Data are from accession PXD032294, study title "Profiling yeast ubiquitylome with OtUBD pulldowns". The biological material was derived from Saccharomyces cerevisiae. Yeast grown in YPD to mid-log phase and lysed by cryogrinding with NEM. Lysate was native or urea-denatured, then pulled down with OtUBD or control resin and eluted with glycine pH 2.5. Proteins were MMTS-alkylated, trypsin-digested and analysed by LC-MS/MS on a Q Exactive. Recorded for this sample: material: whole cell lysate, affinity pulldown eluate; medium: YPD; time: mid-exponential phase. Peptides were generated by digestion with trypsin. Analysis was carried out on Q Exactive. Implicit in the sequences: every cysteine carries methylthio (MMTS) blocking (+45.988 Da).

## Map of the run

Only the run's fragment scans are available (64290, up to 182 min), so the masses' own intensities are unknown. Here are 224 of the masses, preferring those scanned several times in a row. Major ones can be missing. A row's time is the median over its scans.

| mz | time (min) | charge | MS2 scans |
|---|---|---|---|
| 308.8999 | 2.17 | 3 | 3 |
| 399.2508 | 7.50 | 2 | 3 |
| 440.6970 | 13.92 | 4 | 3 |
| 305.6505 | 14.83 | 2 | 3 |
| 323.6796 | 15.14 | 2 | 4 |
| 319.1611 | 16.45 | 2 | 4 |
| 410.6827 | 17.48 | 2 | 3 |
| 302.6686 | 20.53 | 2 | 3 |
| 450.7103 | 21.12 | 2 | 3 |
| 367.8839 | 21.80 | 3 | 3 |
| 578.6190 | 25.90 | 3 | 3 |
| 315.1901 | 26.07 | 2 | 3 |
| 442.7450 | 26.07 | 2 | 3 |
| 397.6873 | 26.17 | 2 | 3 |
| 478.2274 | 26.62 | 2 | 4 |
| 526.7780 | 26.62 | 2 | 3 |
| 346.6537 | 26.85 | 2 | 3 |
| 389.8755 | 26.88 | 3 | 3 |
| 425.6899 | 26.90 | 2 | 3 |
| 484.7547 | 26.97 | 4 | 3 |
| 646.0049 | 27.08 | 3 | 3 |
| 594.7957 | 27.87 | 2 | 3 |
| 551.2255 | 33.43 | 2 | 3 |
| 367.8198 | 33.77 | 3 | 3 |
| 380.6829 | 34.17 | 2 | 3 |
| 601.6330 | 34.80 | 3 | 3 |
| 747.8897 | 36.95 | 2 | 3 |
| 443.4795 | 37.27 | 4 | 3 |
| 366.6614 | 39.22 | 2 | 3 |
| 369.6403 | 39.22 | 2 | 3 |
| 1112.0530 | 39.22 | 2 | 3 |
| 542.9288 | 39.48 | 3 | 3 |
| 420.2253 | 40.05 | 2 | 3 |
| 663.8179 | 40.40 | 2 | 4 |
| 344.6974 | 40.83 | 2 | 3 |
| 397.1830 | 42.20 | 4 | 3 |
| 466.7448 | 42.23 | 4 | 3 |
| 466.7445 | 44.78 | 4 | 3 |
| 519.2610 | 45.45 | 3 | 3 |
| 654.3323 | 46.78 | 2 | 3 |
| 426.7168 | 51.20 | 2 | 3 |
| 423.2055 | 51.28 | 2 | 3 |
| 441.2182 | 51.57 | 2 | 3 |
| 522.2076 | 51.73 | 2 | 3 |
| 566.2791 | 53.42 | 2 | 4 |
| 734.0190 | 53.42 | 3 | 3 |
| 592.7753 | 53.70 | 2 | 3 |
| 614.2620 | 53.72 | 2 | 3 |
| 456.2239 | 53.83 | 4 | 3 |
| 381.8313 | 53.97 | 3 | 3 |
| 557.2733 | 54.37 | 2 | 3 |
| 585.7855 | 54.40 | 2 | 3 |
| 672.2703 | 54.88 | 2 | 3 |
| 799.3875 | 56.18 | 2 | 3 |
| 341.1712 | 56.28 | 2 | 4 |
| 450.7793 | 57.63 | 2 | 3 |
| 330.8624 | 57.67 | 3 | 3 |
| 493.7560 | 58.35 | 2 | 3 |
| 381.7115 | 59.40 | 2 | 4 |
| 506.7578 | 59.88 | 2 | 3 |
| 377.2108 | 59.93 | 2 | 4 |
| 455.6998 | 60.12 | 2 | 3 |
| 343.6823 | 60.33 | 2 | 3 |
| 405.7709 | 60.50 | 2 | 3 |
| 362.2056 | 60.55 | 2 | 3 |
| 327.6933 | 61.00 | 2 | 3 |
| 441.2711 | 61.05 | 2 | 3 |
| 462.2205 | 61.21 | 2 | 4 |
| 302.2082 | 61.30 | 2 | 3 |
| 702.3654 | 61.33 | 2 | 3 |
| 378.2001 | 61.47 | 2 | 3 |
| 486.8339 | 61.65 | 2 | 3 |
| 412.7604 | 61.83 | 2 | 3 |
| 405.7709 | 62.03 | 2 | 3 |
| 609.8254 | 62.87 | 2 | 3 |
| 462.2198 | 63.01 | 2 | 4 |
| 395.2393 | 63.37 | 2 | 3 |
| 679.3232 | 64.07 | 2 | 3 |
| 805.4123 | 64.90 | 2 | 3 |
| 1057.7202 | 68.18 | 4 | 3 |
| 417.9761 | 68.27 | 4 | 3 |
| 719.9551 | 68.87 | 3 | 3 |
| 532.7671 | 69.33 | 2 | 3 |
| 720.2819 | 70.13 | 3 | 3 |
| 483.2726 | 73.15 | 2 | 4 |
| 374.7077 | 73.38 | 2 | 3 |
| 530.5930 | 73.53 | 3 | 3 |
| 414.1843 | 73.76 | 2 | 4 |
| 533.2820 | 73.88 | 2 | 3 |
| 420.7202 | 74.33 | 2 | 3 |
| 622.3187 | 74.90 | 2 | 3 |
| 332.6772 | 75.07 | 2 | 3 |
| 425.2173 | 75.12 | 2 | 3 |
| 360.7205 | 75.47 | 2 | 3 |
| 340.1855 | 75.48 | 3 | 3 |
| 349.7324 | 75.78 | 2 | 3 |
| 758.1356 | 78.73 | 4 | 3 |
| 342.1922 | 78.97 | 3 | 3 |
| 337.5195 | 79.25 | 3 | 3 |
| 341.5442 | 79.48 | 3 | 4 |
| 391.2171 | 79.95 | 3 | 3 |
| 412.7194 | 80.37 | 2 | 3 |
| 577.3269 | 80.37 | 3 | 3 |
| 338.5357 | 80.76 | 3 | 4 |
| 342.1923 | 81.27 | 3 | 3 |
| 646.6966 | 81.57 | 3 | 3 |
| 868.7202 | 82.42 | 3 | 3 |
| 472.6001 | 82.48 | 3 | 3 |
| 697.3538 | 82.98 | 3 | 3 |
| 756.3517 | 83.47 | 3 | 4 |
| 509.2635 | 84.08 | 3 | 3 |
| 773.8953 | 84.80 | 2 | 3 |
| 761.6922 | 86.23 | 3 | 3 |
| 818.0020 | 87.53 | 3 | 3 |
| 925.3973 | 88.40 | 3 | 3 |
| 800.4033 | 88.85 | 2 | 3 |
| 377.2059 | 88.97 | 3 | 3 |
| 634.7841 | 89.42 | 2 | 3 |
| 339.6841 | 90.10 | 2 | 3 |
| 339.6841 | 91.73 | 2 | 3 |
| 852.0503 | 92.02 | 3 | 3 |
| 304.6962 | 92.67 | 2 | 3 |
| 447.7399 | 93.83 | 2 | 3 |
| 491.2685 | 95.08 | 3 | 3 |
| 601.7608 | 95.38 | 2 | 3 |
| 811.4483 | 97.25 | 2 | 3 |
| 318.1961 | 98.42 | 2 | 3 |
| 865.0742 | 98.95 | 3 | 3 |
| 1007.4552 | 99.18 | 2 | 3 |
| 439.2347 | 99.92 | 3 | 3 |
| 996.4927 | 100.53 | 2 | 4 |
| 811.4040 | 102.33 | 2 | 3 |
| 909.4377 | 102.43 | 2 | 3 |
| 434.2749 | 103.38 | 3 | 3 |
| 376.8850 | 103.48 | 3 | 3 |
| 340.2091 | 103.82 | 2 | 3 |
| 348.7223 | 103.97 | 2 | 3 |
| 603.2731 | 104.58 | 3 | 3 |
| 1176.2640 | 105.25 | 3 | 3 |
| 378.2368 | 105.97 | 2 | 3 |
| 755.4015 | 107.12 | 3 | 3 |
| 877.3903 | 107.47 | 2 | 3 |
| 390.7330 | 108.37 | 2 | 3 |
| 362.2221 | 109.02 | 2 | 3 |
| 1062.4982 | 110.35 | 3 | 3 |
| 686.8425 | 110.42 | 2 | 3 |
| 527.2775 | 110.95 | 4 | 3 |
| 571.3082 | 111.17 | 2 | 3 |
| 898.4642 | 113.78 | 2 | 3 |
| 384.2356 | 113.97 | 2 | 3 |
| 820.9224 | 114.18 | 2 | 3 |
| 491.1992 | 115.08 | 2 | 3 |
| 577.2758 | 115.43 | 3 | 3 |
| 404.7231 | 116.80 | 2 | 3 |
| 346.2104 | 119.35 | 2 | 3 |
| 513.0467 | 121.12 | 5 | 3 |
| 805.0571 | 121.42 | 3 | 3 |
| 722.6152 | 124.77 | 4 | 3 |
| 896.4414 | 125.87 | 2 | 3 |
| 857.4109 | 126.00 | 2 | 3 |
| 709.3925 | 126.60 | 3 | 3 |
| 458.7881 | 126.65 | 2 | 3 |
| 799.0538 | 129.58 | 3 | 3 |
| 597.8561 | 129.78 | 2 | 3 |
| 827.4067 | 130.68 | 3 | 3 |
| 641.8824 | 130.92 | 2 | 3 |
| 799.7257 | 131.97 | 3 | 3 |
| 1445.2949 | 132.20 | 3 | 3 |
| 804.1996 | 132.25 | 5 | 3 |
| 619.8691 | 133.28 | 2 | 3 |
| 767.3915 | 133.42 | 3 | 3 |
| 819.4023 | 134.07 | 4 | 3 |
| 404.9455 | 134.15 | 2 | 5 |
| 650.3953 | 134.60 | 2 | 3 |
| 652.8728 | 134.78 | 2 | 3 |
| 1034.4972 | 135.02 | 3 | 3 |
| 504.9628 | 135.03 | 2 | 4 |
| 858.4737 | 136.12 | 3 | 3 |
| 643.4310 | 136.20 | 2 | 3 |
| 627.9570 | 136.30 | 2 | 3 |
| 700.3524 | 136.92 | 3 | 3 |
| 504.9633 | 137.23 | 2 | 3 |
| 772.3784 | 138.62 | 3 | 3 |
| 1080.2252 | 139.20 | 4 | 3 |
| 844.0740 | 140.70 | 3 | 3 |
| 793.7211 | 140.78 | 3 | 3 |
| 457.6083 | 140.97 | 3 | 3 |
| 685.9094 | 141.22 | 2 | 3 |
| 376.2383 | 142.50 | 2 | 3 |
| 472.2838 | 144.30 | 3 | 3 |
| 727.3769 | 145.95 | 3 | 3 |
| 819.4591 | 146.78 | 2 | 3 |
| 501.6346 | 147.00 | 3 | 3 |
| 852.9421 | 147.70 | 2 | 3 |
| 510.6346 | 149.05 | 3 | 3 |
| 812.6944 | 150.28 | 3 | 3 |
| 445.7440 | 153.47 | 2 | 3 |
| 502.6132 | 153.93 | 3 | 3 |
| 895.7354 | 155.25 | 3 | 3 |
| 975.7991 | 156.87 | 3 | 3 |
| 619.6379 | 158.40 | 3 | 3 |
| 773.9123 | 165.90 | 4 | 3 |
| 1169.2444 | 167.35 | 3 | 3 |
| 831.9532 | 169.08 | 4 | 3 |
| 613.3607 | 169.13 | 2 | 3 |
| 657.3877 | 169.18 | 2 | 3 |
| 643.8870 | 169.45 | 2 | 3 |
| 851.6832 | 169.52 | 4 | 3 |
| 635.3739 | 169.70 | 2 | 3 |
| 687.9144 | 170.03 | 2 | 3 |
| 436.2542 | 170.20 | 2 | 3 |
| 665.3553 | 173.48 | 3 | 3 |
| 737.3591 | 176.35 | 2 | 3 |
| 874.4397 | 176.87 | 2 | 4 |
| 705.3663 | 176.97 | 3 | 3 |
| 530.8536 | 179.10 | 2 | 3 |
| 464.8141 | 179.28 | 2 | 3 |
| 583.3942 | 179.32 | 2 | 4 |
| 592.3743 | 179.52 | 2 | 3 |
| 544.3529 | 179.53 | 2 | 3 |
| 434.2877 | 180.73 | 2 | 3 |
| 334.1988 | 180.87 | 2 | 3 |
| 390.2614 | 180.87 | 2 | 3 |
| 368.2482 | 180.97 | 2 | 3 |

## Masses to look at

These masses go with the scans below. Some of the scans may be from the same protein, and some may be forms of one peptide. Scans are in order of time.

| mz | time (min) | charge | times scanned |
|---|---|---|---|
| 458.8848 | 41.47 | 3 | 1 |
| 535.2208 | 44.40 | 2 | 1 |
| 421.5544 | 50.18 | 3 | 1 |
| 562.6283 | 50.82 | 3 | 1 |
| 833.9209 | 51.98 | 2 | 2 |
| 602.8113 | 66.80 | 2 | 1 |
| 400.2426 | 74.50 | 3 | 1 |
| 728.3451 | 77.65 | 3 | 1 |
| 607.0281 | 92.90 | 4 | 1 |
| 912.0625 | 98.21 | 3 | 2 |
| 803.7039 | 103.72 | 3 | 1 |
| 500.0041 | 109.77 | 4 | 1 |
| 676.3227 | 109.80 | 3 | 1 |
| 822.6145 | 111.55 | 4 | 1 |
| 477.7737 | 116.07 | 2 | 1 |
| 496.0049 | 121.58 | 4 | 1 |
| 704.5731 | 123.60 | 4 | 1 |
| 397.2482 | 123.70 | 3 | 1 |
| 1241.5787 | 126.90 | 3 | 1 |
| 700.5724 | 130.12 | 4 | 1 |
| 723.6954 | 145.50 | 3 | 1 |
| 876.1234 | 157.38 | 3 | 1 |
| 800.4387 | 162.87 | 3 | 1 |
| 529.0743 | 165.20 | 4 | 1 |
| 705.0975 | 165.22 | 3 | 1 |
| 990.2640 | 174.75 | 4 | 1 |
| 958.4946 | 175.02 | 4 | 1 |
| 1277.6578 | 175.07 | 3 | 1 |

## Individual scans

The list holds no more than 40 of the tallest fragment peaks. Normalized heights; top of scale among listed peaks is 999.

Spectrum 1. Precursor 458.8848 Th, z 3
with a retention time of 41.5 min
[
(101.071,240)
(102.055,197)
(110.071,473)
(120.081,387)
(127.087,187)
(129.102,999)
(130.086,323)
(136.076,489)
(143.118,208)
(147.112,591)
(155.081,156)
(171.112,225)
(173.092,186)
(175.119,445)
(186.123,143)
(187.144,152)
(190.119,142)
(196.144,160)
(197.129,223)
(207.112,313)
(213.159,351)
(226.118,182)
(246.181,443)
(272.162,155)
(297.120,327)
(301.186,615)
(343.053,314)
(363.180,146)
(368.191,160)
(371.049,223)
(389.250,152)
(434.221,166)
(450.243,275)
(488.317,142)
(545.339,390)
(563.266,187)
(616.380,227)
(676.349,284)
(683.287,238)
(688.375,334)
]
Identified fragments: 101.07 (imm. Q); 110.07 (imm. H); 120.08 (imm. F); 129.10 (y1-18); 130.09 (y1-17); 136.08 (imm. Y); 147.11 (y1); 186.12 (y2-18); 301.19 (y3); 363.18 (internal PQH); 434.22 (b4); 563.27 (b5-18)
Top candidate: APQHFYN[Deamidated]SQPGK
Match confidence: doubtful
Other possibilities: APQHFYNSQ[Deamidated]PGK (doubtful)
Localization is not certain.

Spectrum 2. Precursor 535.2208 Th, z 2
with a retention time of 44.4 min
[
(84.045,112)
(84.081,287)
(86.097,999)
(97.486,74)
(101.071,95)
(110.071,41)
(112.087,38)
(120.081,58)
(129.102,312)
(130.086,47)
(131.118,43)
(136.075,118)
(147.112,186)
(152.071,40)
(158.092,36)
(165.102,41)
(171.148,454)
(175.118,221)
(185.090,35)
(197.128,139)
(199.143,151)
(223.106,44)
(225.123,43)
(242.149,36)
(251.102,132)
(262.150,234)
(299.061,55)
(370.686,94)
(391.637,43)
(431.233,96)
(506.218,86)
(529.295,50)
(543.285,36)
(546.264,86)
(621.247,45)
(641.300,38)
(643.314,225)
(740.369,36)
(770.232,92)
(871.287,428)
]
Identified fragments: 84.05 (imm. E-18); 112.09 (imm. R-17); 158.09 (y1-17); 171.15 (a2); 175.12 (y1); 199.14 (b2); 262.15 (y2); 506.22 (y4); 621.25 (y5); 871.29 (y7)
Top candidate: VVTCDEDSR
Match confidence: fairly confident

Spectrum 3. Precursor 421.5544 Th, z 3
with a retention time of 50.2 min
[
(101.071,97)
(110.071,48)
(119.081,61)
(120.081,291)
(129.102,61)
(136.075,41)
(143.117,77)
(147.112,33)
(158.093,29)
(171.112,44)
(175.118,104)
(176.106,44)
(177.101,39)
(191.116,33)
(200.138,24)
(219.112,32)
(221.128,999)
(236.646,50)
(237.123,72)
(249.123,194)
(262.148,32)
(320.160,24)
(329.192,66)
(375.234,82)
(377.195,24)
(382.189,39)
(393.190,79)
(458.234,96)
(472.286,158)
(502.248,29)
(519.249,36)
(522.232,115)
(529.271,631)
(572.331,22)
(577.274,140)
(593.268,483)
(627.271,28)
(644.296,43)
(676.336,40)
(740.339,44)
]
Identified fragments: 120.08 (imm. F); 158.09 (y1-17); 175.12 (y1); 236.65 (y4^2); 262.15 (y2); 375.23 (y3); 472.29 (y4); 529.27 (b4); 627.27 (b5-17); 644.30 (b5)
Top candidate: KRDEDFPLSR
Match confidence: confident

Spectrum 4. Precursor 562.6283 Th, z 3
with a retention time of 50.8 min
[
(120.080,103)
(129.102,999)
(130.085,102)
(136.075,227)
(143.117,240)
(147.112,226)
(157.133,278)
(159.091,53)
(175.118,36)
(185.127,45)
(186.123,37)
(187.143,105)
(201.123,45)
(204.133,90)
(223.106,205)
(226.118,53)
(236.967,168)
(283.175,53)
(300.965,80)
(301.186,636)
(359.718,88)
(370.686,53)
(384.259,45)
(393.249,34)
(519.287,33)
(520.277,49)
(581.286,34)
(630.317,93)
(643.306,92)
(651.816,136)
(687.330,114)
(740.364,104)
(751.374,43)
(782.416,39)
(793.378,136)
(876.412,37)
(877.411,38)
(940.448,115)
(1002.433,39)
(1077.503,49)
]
Identified fragments: 120.08 (imm. F); 129.10 (y1-18); 130.09 (y1-17); 136.08 (imm. Y); 147.11 (y1); 157.13 (a2); 185.13 (b2); 186.12 (y2-18); 204.13 (y2); 226.12 (internal PQ); 283.18 (y3-18); 301.19 (y3); 384.26 (b4); 630.32 (y6); 651.82 (y11^2); 687.33 (y12^2); 751.37 (y13^2); 793.38 (y7); 940.45 (y8); 1077.50 (y9)
Top candidate: ALKAPQHFYNSQPGK
Match confidence: confident

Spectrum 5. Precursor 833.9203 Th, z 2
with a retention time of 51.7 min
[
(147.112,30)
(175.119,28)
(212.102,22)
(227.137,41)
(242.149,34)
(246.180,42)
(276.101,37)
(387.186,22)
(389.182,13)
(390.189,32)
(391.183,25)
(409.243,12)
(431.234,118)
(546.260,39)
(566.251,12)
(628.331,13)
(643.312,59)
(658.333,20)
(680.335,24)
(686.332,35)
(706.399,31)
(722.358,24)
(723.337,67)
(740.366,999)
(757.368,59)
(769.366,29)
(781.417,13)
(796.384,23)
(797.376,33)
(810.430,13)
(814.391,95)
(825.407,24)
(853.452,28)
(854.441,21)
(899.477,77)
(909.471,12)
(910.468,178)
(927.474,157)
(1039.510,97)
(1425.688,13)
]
Identified fragments: nothing assigned
Top candidate: not identified

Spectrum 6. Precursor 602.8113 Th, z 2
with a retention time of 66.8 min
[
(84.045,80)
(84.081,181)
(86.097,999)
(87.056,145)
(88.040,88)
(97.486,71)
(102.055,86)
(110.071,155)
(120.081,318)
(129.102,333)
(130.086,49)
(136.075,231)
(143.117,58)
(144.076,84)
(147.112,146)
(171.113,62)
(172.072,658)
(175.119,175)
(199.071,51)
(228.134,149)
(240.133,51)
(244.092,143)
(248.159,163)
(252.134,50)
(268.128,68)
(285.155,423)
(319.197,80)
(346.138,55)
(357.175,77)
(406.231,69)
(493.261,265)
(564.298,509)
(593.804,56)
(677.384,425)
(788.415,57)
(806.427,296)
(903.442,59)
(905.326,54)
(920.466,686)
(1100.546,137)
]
Identified fragments: 84.05 (imm. E-18); 84.08 (imm. K-17); 86.10 (imm. L/I); 87.06 (a1); 102.06 (imm. E); 129.10 (y1-18); 130.09 (y1-17); 143.12 (internal GL-28); 144.08 (a2); 147.11 (y1); 171.11 (internal GL); 172.07 (b2); 228.13 (internal LN); 244.09 (internal NE); 248.16 (y2); 268.13 (b3-17); 285.16 (b3); 319.20 (y3); 357.18 (internal LNE); 406.23 (y4); 493.26 (y5); 564.30 (y6); 593.80 (p-18^2); 677.38 (y7); 788.42 (y8-18); 806.43 (y8); 903.44 (y9-17); 920.47 (y9)
Top candidate: NGLNELASSATK
Match confidence: confident

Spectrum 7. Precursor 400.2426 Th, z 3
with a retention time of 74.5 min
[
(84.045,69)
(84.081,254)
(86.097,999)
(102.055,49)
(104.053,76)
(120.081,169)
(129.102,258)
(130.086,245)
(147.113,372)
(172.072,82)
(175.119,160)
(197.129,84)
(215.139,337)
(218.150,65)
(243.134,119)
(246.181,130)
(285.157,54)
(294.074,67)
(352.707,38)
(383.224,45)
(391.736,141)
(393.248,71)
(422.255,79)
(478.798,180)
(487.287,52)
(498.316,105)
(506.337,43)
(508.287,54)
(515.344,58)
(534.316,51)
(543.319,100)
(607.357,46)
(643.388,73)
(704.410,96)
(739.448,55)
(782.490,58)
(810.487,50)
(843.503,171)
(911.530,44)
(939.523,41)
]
Identified fragments: 84.05 (imm. E-18); 84.08 (imm. K-17); 86.10 (imm. L/I); 102.06 (imm. E); 129.10 (y1-18); 130.09 (y1-17); 147.11 (y1); 215.14 (a2); 218.15 (y2); 243.13 (b2); 422.26 (y8^2); 478.80 (y9^2); 487.29 (y5); 534.32 (y10-18^2); 543.32 (y10^2); 643.39 (y6); 739.45 (y7-17); 843.50 (y8)
Top candidate: IELSLRPATAK
Match confidence: confident

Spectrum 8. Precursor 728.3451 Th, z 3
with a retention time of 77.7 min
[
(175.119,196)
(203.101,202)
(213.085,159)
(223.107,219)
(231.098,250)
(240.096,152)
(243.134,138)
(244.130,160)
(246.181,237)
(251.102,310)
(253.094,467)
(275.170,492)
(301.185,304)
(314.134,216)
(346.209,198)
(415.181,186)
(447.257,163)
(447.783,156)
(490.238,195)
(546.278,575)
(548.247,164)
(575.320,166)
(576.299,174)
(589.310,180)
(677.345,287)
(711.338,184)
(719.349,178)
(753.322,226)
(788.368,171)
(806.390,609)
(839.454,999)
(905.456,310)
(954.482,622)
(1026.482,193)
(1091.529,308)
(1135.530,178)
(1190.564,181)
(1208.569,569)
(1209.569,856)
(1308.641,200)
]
Identified fragments: 275.17 (y2); 301.19 (internal TAK); 346.21 (y3); 447.26 (y4); 576.30 (y5); 677.35 (y6); 788.37 (y7-18); 806.39 (y7); 905.46 (y8)
Top candidate: GNTETTIETTTEVETETAKQ
Match confidence: fairly confident

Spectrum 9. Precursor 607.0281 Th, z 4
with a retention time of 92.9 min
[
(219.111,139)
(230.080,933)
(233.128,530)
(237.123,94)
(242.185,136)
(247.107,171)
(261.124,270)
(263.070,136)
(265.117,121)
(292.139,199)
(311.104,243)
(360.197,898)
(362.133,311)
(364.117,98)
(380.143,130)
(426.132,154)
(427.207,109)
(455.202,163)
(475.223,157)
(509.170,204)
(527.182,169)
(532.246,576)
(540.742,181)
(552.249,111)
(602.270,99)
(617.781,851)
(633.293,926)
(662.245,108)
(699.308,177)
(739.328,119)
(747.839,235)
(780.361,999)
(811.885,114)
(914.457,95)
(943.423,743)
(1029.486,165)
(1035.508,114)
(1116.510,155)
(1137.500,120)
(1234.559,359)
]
Identified fragments: 233.13 (internal PY-28); 237.12 (internal TY-28); 242.19 (internal LK); 247.11 (b2-64); 261.12 (internal PY); 263.07 (internal M[Oxidation]D); 265.12 (internal TY); 292.14 (internal PGH); 311.10 (b2); 360.20 (y4); 362.13 (b3-64); 364.12 (internal M[Oxidation]DT); 380.14 (internal DTY); 426.13 (b3); 455.20 (internal YPGH); 475.22 (y5); 509.17 (b4-18); 527.18 (b4); 532.25 (y6); 540.74 (y10^2); 602.27 (internal PGHYF); 617.78 (y12^2); 633.29 (y7); 699.31 (y13^2); 739.33 (y14-17^2); 747.84 (y14^2); 780.36 (y8); 811.89 (y15^2); 943.42 (y9); 1137.50 (y11); 1234.56 (y12)
Top candidate: YM[Oxidation]DTYLKPYPGHYFTGDGAGR
Match confidence: confident

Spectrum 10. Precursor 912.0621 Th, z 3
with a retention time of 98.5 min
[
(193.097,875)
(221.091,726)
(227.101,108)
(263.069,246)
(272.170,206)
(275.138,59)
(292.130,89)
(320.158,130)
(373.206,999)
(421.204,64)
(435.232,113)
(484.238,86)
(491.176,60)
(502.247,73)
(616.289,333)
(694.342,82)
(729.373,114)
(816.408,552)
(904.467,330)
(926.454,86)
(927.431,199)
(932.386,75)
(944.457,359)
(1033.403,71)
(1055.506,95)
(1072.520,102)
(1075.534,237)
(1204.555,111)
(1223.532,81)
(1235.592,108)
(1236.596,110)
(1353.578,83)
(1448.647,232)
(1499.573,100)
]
Identified fragments: 193.10 (a2); 221.09 (b2); 227.10 (internal EP); 292.13 (internal YQ); 320.16 (b3); 373.21 (y3); 421.20 (b4); 484.24 (y4-18); 502.25 (y4); 616.29 (y5); 729.37 (y6); 816.41 (y7); 926.45 (y8-18); 927.43 (y8-17); 932.39 (b8); 944.46 (y8); 1072.52 (y9); 1235.59 (y10); 1236.60 (y10 13C); 1499.57 (b12)
Top candidate: GYVTDMQHYQEM[Oxidation]YQQSINEPEK
Match confidence: fairly confident
Other possibilities: GYVTDM[Oxidation]QHYQEMYQQSINEPEK (doubtful)
Localization is not certain.

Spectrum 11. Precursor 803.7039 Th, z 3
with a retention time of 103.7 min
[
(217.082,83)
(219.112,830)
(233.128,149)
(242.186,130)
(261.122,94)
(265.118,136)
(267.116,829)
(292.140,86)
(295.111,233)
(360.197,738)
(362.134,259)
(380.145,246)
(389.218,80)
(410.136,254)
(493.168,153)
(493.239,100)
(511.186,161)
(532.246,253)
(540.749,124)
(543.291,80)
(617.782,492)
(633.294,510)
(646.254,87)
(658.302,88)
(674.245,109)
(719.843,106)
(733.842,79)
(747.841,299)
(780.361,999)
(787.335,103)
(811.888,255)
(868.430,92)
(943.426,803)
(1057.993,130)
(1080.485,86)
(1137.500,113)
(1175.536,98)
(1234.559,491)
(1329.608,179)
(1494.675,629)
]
Against scan 9, this peptide measures about 15.99 Da lighter. Shared peaks include that scan's y8, y9, y10^2, y11, y12, y12^2, y14^2 and y15^2. Shifted by that mass: scan 9's b2 to 295.11, b3 to 410.14, b4 to 511.19.
Identified fragments: 217.08 (internal DT); 233.13 (internal PY-28); 242.19 (internal LK); 261.12 (internal PY); 265.12 (internal TY); 267.12 (a2); 292.14 (internal PGH); 295.11 (b2); 360.20 (y4); 362.13 (internal DTY-18); 380.15 (internal DTY); 389.22 (internal KPY); 410.14 (b3); 511.19 (b4); 532.25 (y6); 540.75 (y10^2); 617.78 (y12^2); 633.29 (y7); 646.25 (a5); 674.25 (b5); 733.84 (b12^2); 747.84 (y14^2); 780.36 (y8); 787.34 (b6); 811.89 (y15^2); 868.43 (y16^2); 943.43 (y9); 1057.99 (y19^2); 1080.49 (y10); 1137.50 (y11); 1175.54 (b9); 1234.56 (y12); 1329.61 (b11); 1494.68 (y14)
Top candidate: YMDTYLKPYPGHYFTGDGAGR
Match confidence: confident

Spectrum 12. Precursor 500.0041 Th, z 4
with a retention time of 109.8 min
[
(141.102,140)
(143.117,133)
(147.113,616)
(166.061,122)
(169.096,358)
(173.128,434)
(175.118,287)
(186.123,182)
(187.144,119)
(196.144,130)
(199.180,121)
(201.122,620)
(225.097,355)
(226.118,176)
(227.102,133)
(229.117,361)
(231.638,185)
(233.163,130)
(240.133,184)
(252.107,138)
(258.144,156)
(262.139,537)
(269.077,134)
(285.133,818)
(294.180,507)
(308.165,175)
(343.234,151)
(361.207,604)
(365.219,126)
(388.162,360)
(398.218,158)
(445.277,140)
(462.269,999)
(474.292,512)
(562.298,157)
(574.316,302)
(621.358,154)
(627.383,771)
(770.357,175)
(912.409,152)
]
Identified fragments: 147.11 (y1); 231.64 (y4^2); 285.13 (b2); 294.18 (y2); 365.22 (y3); 398.22 (b3); 462.27 (y4); 574.32 (y10-18^2)
Top candidate: FHLESAM[Oxidation]IHNPEIPAFK
Match confidence: fairly confident
Looks chimeric with: ISHYPQCFIVDK/3 at m/z 499.24, with 201.12 (b2); 262.14 (y2); 361.21 (y3); 474.29 (y4); 621.36 (y5); 770.36 (y6)

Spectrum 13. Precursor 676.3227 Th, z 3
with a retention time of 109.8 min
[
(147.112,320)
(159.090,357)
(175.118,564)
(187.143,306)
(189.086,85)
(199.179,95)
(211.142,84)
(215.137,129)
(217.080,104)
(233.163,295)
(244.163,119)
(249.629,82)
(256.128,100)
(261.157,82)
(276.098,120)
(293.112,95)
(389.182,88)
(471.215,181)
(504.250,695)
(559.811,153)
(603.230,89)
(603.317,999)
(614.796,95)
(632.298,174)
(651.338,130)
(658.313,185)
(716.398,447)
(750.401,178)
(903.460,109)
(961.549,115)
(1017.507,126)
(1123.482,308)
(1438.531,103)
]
Identified fragments: 159.09 (imm. W); 175.12 (y1); 233.16 (a2); 261.16 (b2); 504.25 (y4); 603.32 (y5); 716.40 (y6); 1017.51 (y8)
Top candidate: LFHYHM[Oxidation]YDWLVSQNR as its M+2 isotope
Match confidence: fairly confident

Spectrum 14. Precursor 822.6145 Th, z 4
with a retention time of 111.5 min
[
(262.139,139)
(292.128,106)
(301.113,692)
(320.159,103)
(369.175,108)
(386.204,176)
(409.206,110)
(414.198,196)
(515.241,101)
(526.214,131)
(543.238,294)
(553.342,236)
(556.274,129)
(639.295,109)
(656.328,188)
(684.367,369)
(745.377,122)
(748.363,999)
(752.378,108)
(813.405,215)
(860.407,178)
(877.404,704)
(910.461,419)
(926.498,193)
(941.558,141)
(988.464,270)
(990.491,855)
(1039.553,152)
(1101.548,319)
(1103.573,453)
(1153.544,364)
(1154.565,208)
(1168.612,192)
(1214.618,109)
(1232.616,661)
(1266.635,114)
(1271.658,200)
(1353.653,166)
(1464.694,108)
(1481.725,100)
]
Identified fragments: 262.14 (y2); 320.16 (b3); 409.21 (y3); 556.27 (y4); 684.37 (y5); 813.41 (y6); 910.46 (y7); 1153.54 (y9); 1266.64 (y10); 1353.65 (y11); 1464.69 (y12-17); 1481.73 (y12)
Top candidate: GYVTDM[Oxidation]QHYQEM[Oxidation]YQQSINEPEKFFDK
Match confidence: fairly confident

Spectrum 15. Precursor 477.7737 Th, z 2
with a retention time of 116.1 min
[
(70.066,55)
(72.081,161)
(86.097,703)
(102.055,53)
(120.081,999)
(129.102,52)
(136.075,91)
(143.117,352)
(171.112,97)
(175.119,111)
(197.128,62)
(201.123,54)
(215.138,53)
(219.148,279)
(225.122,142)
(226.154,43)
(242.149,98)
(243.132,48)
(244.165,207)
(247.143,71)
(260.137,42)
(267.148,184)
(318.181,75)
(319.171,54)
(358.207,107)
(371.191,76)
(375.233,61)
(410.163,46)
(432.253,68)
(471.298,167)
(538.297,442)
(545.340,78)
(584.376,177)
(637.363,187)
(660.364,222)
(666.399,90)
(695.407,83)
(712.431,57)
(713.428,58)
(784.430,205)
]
Identified fragments: 72.08 (imm. V); 86.10 (imm. L/I); 120.08 (imm. F); 136.08 (imm. Y); 143.12 (a2); 171.11 (b2); 175.12 (y1); 201.12 (internal LS); 219.15 (internal FV-28); 247.14 (internal FV); 318.18 (b3); 358.21 (y3-17); 375.23 (y3); 538.30 (y4); 637.36 (y5); 784.43 (y6)
Top candidate: GIFVYLSR
Match confidence: confident

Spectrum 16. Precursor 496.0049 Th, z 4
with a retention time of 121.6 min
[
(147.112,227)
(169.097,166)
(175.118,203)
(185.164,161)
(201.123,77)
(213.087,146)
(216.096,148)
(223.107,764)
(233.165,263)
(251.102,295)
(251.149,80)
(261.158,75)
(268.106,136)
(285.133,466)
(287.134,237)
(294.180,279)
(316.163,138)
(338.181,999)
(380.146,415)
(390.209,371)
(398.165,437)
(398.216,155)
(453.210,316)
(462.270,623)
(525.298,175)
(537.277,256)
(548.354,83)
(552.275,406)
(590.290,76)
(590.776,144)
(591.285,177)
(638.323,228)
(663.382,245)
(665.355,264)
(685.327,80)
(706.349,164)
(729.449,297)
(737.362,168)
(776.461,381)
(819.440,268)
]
Relative to scan 12, the neutral mass is about 16.00 Da lighter. Recurring here: that scan's b2, b3, y1, y2 and y4.
Identified fragments: 147.11 (y1); 285.13 (b2); 294.18 (y2); 398.22 (b3); 462.27 (y4); 590.78 (b10^2); 685.33 (b6)
Top candidate: FHLESAMIHNPEIPAFK
Match confidence: fairly confident

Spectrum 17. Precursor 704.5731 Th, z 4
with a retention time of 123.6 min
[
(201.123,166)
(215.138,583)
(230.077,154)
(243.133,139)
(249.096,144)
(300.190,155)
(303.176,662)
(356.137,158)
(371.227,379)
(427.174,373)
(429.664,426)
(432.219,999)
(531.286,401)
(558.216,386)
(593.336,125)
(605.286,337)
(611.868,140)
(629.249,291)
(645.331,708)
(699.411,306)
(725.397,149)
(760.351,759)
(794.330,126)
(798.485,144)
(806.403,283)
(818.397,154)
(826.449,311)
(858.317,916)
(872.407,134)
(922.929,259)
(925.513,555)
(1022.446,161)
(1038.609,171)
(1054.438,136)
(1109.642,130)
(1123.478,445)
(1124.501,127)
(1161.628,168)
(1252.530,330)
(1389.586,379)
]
Identified fragments: 215.14 (internal LT); 230.08 (internal ND); 303.18 (y2); 356.14 (b3); 427.17 (b4); 429.66 (b8^2); 432.22 (y3); 531.29 (y4); 558.22 (b5); 629.25 (b6); 645.33 (y5); 760.35 (y6); 858.32 (b8); 872.41 (y14^2); 922.93 (y15^2); 1022.45 (y8); 1054.44 (b10-18); 1123.48 (y9); 1252.53 (y10); 1389.59 (y11)
Top candidate: AM[Oxidation]HAMANDLTIIQHETCLDNVEQR
Match confidence: confident

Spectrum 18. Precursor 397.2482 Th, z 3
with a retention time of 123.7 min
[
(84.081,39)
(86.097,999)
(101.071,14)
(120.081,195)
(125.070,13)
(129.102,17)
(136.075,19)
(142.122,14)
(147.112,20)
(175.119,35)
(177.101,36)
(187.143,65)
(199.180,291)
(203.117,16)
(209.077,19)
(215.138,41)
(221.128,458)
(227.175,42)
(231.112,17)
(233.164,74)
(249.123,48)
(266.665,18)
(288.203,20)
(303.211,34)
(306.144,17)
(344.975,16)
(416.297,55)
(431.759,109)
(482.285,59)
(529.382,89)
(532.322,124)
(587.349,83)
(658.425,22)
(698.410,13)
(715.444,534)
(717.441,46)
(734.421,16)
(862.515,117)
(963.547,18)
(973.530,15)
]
Identified fragments: 84.08 (imm. K-17); 86.10 (imm. L/I); 120.08 (imm. F); 129.10 (y1-18); 147.11 (y1); 187.14 (internal IT-28); 199.18 (a2); 215.14 (internal IT); 221.13 (internal TF-28); 227.18 (b2); 231.11 (internal TF-18); 249.12 (internal TF); 303.21 (y2); 306.14 (internal TFG); 416.30 (y3); 431.76 (y7^2); 482.29 (y8^2); 529.38 (y4); 532.32 (b5); 658.43 (y5); 698.41 (y6-17); 715.44 (y6); 862.52 (y7); 963.55 (y8)
Top candidate: IITFGELLRK
Match confidence: confident

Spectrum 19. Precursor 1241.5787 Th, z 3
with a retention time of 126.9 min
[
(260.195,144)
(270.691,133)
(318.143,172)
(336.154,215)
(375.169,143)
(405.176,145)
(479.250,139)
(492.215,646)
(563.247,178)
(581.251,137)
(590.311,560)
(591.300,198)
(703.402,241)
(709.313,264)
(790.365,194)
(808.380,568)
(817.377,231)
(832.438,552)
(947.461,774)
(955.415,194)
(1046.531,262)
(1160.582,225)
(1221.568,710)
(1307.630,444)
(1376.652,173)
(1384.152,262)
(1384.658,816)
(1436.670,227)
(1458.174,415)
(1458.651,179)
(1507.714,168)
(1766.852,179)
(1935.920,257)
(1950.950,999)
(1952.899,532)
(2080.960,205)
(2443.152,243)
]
Identified fragments: nothing assigned
Top candidate: unassigned

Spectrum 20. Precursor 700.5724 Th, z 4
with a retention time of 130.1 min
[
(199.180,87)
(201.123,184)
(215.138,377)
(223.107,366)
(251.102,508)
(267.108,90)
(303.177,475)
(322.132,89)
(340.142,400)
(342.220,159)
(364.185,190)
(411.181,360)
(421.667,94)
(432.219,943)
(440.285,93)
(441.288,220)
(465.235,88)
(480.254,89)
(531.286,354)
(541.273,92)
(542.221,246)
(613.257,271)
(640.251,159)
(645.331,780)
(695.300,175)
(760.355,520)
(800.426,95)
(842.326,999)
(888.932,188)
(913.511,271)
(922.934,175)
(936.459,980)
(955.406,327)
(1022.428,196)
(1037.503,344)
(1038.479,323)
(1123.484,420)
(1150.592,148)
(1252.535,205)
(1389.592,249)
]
Relative to scan 17, this peptide measures about 16.00 Da lighter. The peaks in common include scan 17's y4, y5, y6, y8, y9, y10, y11 and y15^2. Shifted by that mass: that scan's b3 to 340.14, b4 to 411.18, b5 to 542.22, b6 to 613.26, b8 to 842.33.
Identified fragments: 215.14 (internal LT); 267.11 (internal HE); 303.18 (y2); 322.13 (b3-18); 340.14 (b3); 411.18 (b4); 421.67 (b8^2); 432.22 (y3); 531.29 (y4); 542.22 (b5); 613.26 (b6); 645.33 (y5); 695.30 (y11^2); 760.36 (y6); 842.33 (b8); 922.93 (y15^2); 955.41 (b9); 1022.43 (y8); 1123.48 (y9); 1252.54 (y10); 1389.59 (y11)
Top candidate: AMHAMANDLTIIQHETCLDNVEQR
Match confidence: confident

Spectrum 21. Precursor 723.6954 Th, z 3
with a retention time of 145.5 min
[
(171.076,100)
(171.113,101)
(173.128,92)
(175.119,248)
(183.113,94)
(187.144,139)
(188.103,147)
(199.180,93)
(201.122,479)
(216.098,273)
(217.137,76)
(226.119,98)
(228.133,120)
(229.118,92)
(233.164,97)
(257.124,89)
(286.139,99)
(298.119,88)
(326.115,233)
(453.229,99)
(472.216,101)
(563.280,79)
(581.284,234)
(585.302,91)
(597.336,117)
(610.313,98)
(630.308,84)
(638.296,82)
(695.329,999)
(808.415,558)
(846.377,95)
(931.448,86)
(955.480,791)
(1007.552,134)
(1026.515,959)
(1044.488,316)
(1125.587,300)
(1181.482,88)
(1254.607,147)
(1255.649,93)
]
Identified fragments: 171.11 (internal VA); 173.13 (internal LS-28); 175.12 (y1); 183.11 (internal LS-18); 188.10 (a2); 201.12 (internal LS); 216.10 (b2); 228.13 (internal IN); 229.12 (internal EV); 257.12 (internal QQ); 453.23 (y3); 472.22 (b4); 563.28 (b10-18^2); 581.28 (y4); 585.30 (b5); 695.33 (y5); 808.42 (y6); 955.48 (y7); 1026.52 (y8); 1044.49 (b9); 1125.59 (y9); 1254.61 (y10)
Top candidate: NTQQLSDKEVAFINQFMR
Match confidence: confident

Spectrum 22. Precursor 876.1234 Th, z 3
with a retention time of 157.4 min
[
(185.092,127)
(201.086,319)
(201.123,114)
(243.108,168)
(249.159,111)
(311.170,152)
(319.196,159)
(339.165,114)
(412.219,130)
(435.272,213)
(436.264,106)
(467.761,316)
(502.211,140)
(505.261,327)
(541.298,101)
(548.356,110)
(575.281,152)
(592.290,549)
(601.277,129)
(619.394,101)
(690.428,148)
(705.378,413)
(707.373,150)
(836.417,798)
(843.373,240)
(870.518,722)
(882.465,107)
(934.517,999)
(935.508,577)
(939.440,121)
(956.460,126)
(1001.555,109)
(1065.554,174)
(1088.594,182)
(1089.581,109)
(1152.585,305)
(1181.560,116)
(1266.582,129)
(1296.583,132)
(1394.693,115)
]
Identified fragments: 435.27 (y3); 467.76 (y8^2); 541.30 (internal PSISGV); 548.36 (y4); 575.28 (b6-18); 619.39 (y5); 690.43 (y6); 870.52 (y8-64); 934.52 (y8); 1001.56 (y9-64); 1065.55 (y9); 1088.59 (y10-64); 1152.59 (y10); 1394.69 (y12)
Top candidate: GLYSATPSISGVVNQSMPM[Oxidation]AAIFLR
Match confidence: fairly confident

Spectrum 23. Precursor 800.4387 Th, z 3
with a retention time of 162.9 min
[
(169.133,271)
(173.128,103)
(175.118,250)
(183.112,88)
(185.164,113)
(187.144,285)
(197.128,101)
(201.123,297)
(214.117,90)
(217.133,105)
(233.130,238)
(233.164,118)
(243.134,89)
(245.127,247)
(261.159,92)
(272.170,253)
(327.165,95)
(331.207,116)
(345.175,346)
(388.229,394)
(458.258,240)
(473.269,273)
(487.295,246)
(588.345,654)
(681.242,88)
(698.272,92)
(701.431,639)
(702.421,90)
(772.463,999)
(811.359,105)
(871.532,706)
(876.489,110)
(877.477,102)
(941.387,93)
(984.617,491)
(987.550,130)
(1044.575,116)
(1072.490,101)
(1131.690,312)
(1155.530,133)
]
Identified fragments: 173.13 (a2); 175.12 (y1); 183.11 (b2-18); 201.12 (b2); 214.12 (internal VGG); 233.16 (internal LF-28); 261.16 (internal LF); 331.21 (y3); 345.18 (internal SSVA); 388.23 (y4); 458.26 (b5); 487.30 (y5); 588.35 (y6); 698.27 (internal PEENNN); 701.43 (y7); 772.46 (y8); 871.53 (y9); 984.62 (y10); 1131.69 (y11); 1155.53 (b11)
Top candidate: ISSVAPEENNNLFLVALTVGGVR
Match confidence: confident

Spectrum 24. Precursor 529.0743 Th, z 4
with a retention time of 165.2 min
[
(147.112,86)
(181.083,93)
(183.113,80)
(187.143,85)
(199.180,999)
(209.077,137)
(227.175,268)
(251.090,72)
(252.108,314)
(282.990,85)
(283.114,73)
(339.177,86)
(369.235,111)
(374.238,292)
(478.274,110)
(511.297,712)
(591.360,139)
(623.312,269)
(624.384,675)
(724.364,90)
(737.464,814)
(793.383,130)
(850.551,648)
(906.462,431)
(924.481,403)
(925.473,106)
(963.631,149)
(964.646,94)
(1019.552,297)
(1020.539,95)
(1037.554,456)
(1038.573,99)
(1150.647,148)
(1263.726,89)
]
Identified fragments: 147.11 (y1); 199.18 (a2); 227.18 (b2); 252.11 (internal HN); 369.24 (y6^2); 374.24 (y3); 478.27 (internal LIHN); 511.30 (y4); 624.38 (y5); 737.46 (y6); 850.55 (y7); 963.63 (y8); 1019.55 (b10-18); 1037.55 (b10); 1150.65 (b11); 1263.73 (b12)
Top candidate: ILGDLSHLTSILILIHNIK
Match confidence: confident

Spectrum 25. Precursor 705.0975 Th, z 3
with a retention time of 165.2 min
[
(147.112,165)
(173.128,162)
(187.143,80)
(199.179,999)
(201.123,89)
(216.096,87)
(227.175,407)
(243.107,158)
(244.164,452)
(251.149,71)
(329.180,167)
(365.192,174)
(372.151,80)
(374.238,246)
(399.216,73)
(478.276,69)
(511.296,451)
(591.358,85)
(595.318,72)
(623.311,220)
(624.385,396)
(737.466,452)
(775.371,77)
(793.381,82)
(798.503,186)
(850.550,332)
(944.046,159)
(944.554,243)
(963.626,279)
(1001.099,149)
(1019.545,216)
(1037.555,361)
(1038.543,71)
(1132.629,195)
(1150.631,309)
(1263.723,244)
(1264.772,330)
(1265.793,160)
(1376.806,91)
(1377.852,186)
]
The same neutral mass as scan 24, at another charge and at about the same time. The peaks in common include that scan's b12, y1, y3, y4, y5, y6, y7 and y8.
Identified fragments: 147.11 (y1); 173.13 (internal LS-28); 199.18 (a2); 201.12 (internal LS); 227.18 (b2); 251.15 (internal HL); 365.19 (internal IHN); 374.24 (y3); 399.22 (b4); 478.28 (internal LIHN); 511.30 (y4); 624.39 (y5); 737.47 (y6); 850.55 (y7); 944.05 (y17^2); 944.55 (y17^2 13C); 963.63 (y8); 1019.55 (b10-18); 1037.56 (b10); 1132.63 (b11-18); 1150.63 (b11); 1263.72 (b12); 1376.81 (b13)
Top candidate: ILGDLSHLTSILILIHNIK
Match confidence: confident

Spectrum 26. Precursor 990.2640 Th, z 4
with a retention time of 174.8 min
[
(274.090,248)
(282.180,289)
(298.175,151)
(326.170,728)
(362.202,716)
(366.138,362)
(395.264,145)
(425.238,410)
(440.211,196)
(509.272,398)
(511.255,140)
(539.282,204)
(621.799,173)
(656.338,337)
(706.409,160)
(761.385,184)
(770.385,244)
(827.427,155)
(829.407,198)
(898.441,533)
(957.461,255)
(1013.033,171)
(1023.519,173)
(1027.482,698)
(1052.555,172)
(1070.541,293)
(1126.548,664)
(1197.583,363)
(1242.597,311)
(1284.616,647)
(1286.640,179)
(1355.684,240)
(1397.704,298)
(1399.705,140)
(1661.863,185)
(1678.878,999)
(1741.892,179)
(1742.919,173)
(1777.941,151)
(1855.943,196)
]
Identified fragments: 282.18 (b3-17); 326.17 (internal PEV); 362.20 (y3); 395.26 (internal PAII); 425.24 (internal PEVV); 440.21 (internal NPEV); 509.27 (y4); 621.80 (b12^2); 656.34 (y5); 770.39 (b15-18^2); 827.43 (b16-17^2); 829.41 (b8); 898.44 (y7); 957.46 (b9); 1027.48 (y8); 1070.54 (b10); 1126.55 (y9); 1197.58 (y10); 1242.60 (b12); 1284.62 (y11); 1355.68 (b13); 1397.70 (y12); 1661.86 (y15-17); 1678.88 (y15); 1741.89 (b17); 1777.94 (y16); 1855.94 (b18)
Top candidate: KVASNEAEQLGDLTTLANPEVVPAIISAVENQFFSQK
Match confidence: confident

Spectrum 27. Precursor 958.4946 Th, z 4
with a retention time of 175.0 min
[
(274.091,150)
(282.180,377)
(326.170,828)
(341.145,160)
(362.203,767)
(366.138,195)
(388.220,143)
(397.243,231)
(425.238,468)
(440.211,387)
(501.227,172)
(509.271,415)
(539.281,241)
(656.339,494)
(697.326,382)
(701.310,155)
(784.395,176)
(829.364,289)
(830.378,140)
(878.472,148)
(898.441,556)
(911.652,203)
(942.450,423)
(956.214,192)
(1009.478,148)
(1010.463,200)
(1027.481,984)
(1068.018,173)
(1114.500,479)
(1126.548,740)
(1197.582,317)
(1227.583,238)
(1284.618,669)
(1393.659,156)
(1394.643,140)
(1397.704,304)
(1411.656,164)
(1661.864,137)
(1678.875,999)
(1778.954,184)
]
Identified fragments: 282.18 (internal PAI); 326.17 (internal PEV); 341.15 (internal NPE); 362.20 (y3); 425.24 (internal PEVV); 440.21 (internal NPEV); 501.23 (b5); 509.27 (y4); 656.34 (y5); 701.31 (b7); 784.40 (y6); 829.36 (b8); 898.44 (y7); 942.45 (b9); 1009.48 (y8-18); 1010.46 (y8-17); 1027.48 (y8); 1114.50 (b11); 1126.55 (y9); 1197.58 (y10); 1227.58 (b12); 1284.62 (y11); 1397.70 (y12); 1411.66 (b14-18); 1661.86 (y15-17); 1678.88 (y15)
Top candidate: VASNEAEQLGDLTTLANPEVVPAIISAVENQFFSQK as its M+1 isotope
Match confidence: fairly confident

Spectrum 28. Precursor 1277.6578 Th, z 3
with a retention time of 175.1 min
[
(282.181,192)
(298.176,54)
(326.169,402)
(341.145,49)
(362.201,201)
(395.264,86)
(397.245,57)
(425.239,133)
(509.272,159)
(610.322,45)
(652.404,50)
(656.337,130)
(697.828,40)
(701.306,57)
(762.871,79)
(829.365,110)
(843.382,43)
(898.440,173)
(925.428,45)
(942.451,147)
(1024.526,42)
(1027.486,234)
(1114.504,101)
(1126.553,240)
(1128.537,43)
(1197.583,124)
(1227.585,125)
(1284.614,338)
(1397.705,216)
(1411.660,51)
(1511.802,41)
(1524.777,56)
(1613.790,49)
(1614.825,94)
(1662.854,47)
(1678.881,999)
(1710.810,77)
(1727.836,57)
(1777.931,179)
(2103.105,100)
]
Identified fragments: 282.18 (internal PAI); 326.17 (internal PEV); 341.15 (internal NPE); 362.20 (y3); 395.26 (internal PAII); 425.24 (internal PEVV); 509.27 (y4); 656.34 (y5); 701.31 (b7); 829.37 (b8); 898.44 (y7); 925.43 (b9-17); 942.45 (b9); 1027.49 (y8); 1114.50 (b11); 1126.55 (y9); 1197.58 (y10); 1227.59 (b12); 1284.61 (y11); 1397.71 (y12); 1411.66 (b14-18); 1613.79 (b16); 1678.88 (y15); 1710.81 (b17-17); 1727.84 (b17); 1777.93 (y16); 2103.11 (y19)
Top candidate: VASNEAEQLGDLTTLANPEVVPAIISAVENQFFSQK as its M+1 isotope
Match confidence: confident

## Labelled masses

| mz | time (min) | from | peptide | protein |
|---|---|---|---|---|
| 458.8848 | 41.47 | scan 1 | APQHFYN[Deamidated]SQPGK (only a guess) | ACS2, if the peptide is right |
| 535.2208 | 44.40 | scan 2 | VVTCDEDSR | RRP5 |
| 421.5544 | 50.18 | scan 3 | KRDEDFPLSR | RRP5 |
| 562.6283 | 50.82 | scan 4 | ALKAPQHFYNSQPGK | ACS2 |
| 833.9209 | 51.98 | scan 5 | unknown | - |
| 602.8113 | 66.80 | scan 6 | NGLNELASSATK | NUP170 |
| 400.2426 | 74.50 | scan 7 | IELSLRPATAK | RRP5 |
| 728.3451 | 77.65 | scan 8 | GNTETTIETTTEVETETAKQ | YPR063C |
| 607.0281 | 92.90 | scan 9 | YM[Oxidation]DTYLKPYPGHYFTGDGAGR | ACS2 |
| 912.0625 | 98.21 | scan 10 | GYVTDMQHYQEM[Oxidation]YQQSINEPEK (site uncertain) | ACS2 |
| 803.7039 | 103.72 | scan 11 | YMDTYLKPYPGHYFTGDGAGR | ACS2 |
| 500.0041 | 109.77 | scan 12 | FHLESAM[Oxidation]IHNPEIPAFK | DPH1 |
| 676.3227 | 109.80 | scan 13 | LFHYHM[Oxidation]YDWLVSQNR as its M+2 isotope | NUP170 |
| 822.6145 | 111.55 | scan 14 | GYVTDM[Oxidation]QHYQEM[Oxidation]YQQSINEPEKFFDK | ACS2 |
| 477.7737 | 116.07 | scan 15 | GIFVYLSR | RRP5 |
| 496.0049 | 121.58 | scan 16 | FHLESAMIHNPEIPAFK | DPH1 |
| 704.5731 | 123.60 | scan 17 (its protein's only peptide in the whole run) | AM[Oxidation]HAMANDLTIIQHETCLDNVEQR | EMC3 (rests on one peptide) |
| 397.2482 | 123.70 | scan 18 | IITFGELLRK | ACS2 |
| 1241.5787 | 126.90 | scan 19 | unknown | - |
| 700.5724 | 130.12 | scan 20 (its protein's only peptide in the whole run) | AMHAMANDLTIIQHETCLDNVEQR | EMC3 (rests on one peptide) |
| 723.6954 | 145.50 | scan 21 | NTQQLSDKEVAFINQFMR | MSC6 |
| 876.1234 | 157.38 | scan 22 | GLYSATPSISGVVNQSMPM[Oxidation]AAIFLR | YPR063C |
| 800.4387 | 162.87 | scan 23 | ISSVAPEENNNLFLVALTVGGVR | NUP170 |
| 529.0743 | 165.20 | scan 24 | ILGDLSHLTSILILIHNIK | ERD2 |
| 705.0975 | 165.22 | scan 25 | ILGDLSHLTSILILIHNIK | ERD2 |
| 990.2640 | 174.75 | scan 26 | KVASNEAEQLGDLTTLANPEVVPAIISAVENQFFSQK | ACS2 |
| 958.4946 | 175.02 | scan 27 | VASNEAEQLGDLTTLANPEVVPAIISAVENQFFSQK as its M+1 isotope | ACS2 |
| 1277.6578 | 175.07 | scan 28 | VASNEAEQLGDLTTLANPEVVPAIISAVENQFFSQK as its M+1 isotope | ACS2 |

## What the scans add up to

- Scans 2, 3, 7 and 15: 4 peptides of rRNA biogenesis protein RRP5 (RRP5, Q05022). These scans cover residues 8-17, 1154-1164, 1191-1198 and 1231-1239 of its 1729 residues.
- Scans 4, 9, 10, 11, 14, 18, 26, 27 and 28: 7 peptides of Acetyl-coenzyme A synthetase 2 (ACS2, P52910). These scans cover residues 17-57, 122-131, 500-520 and 645-681 of its 683 residues. Scan 1 may belong here too.
- Scans 6, 13 and 23: 3 peptides of Nucleoporin NUP170 (NUP170, P38181). These scans cover residues 35-46, 423-445 and 1156-1170 of its 1502 residues.
- Scans 8 and 22: 2 peptides of Uncharacterized protein YPR063C (YPR063C, Q12160). These scans cover residues 23-47 and 121-140 of its 140 residues.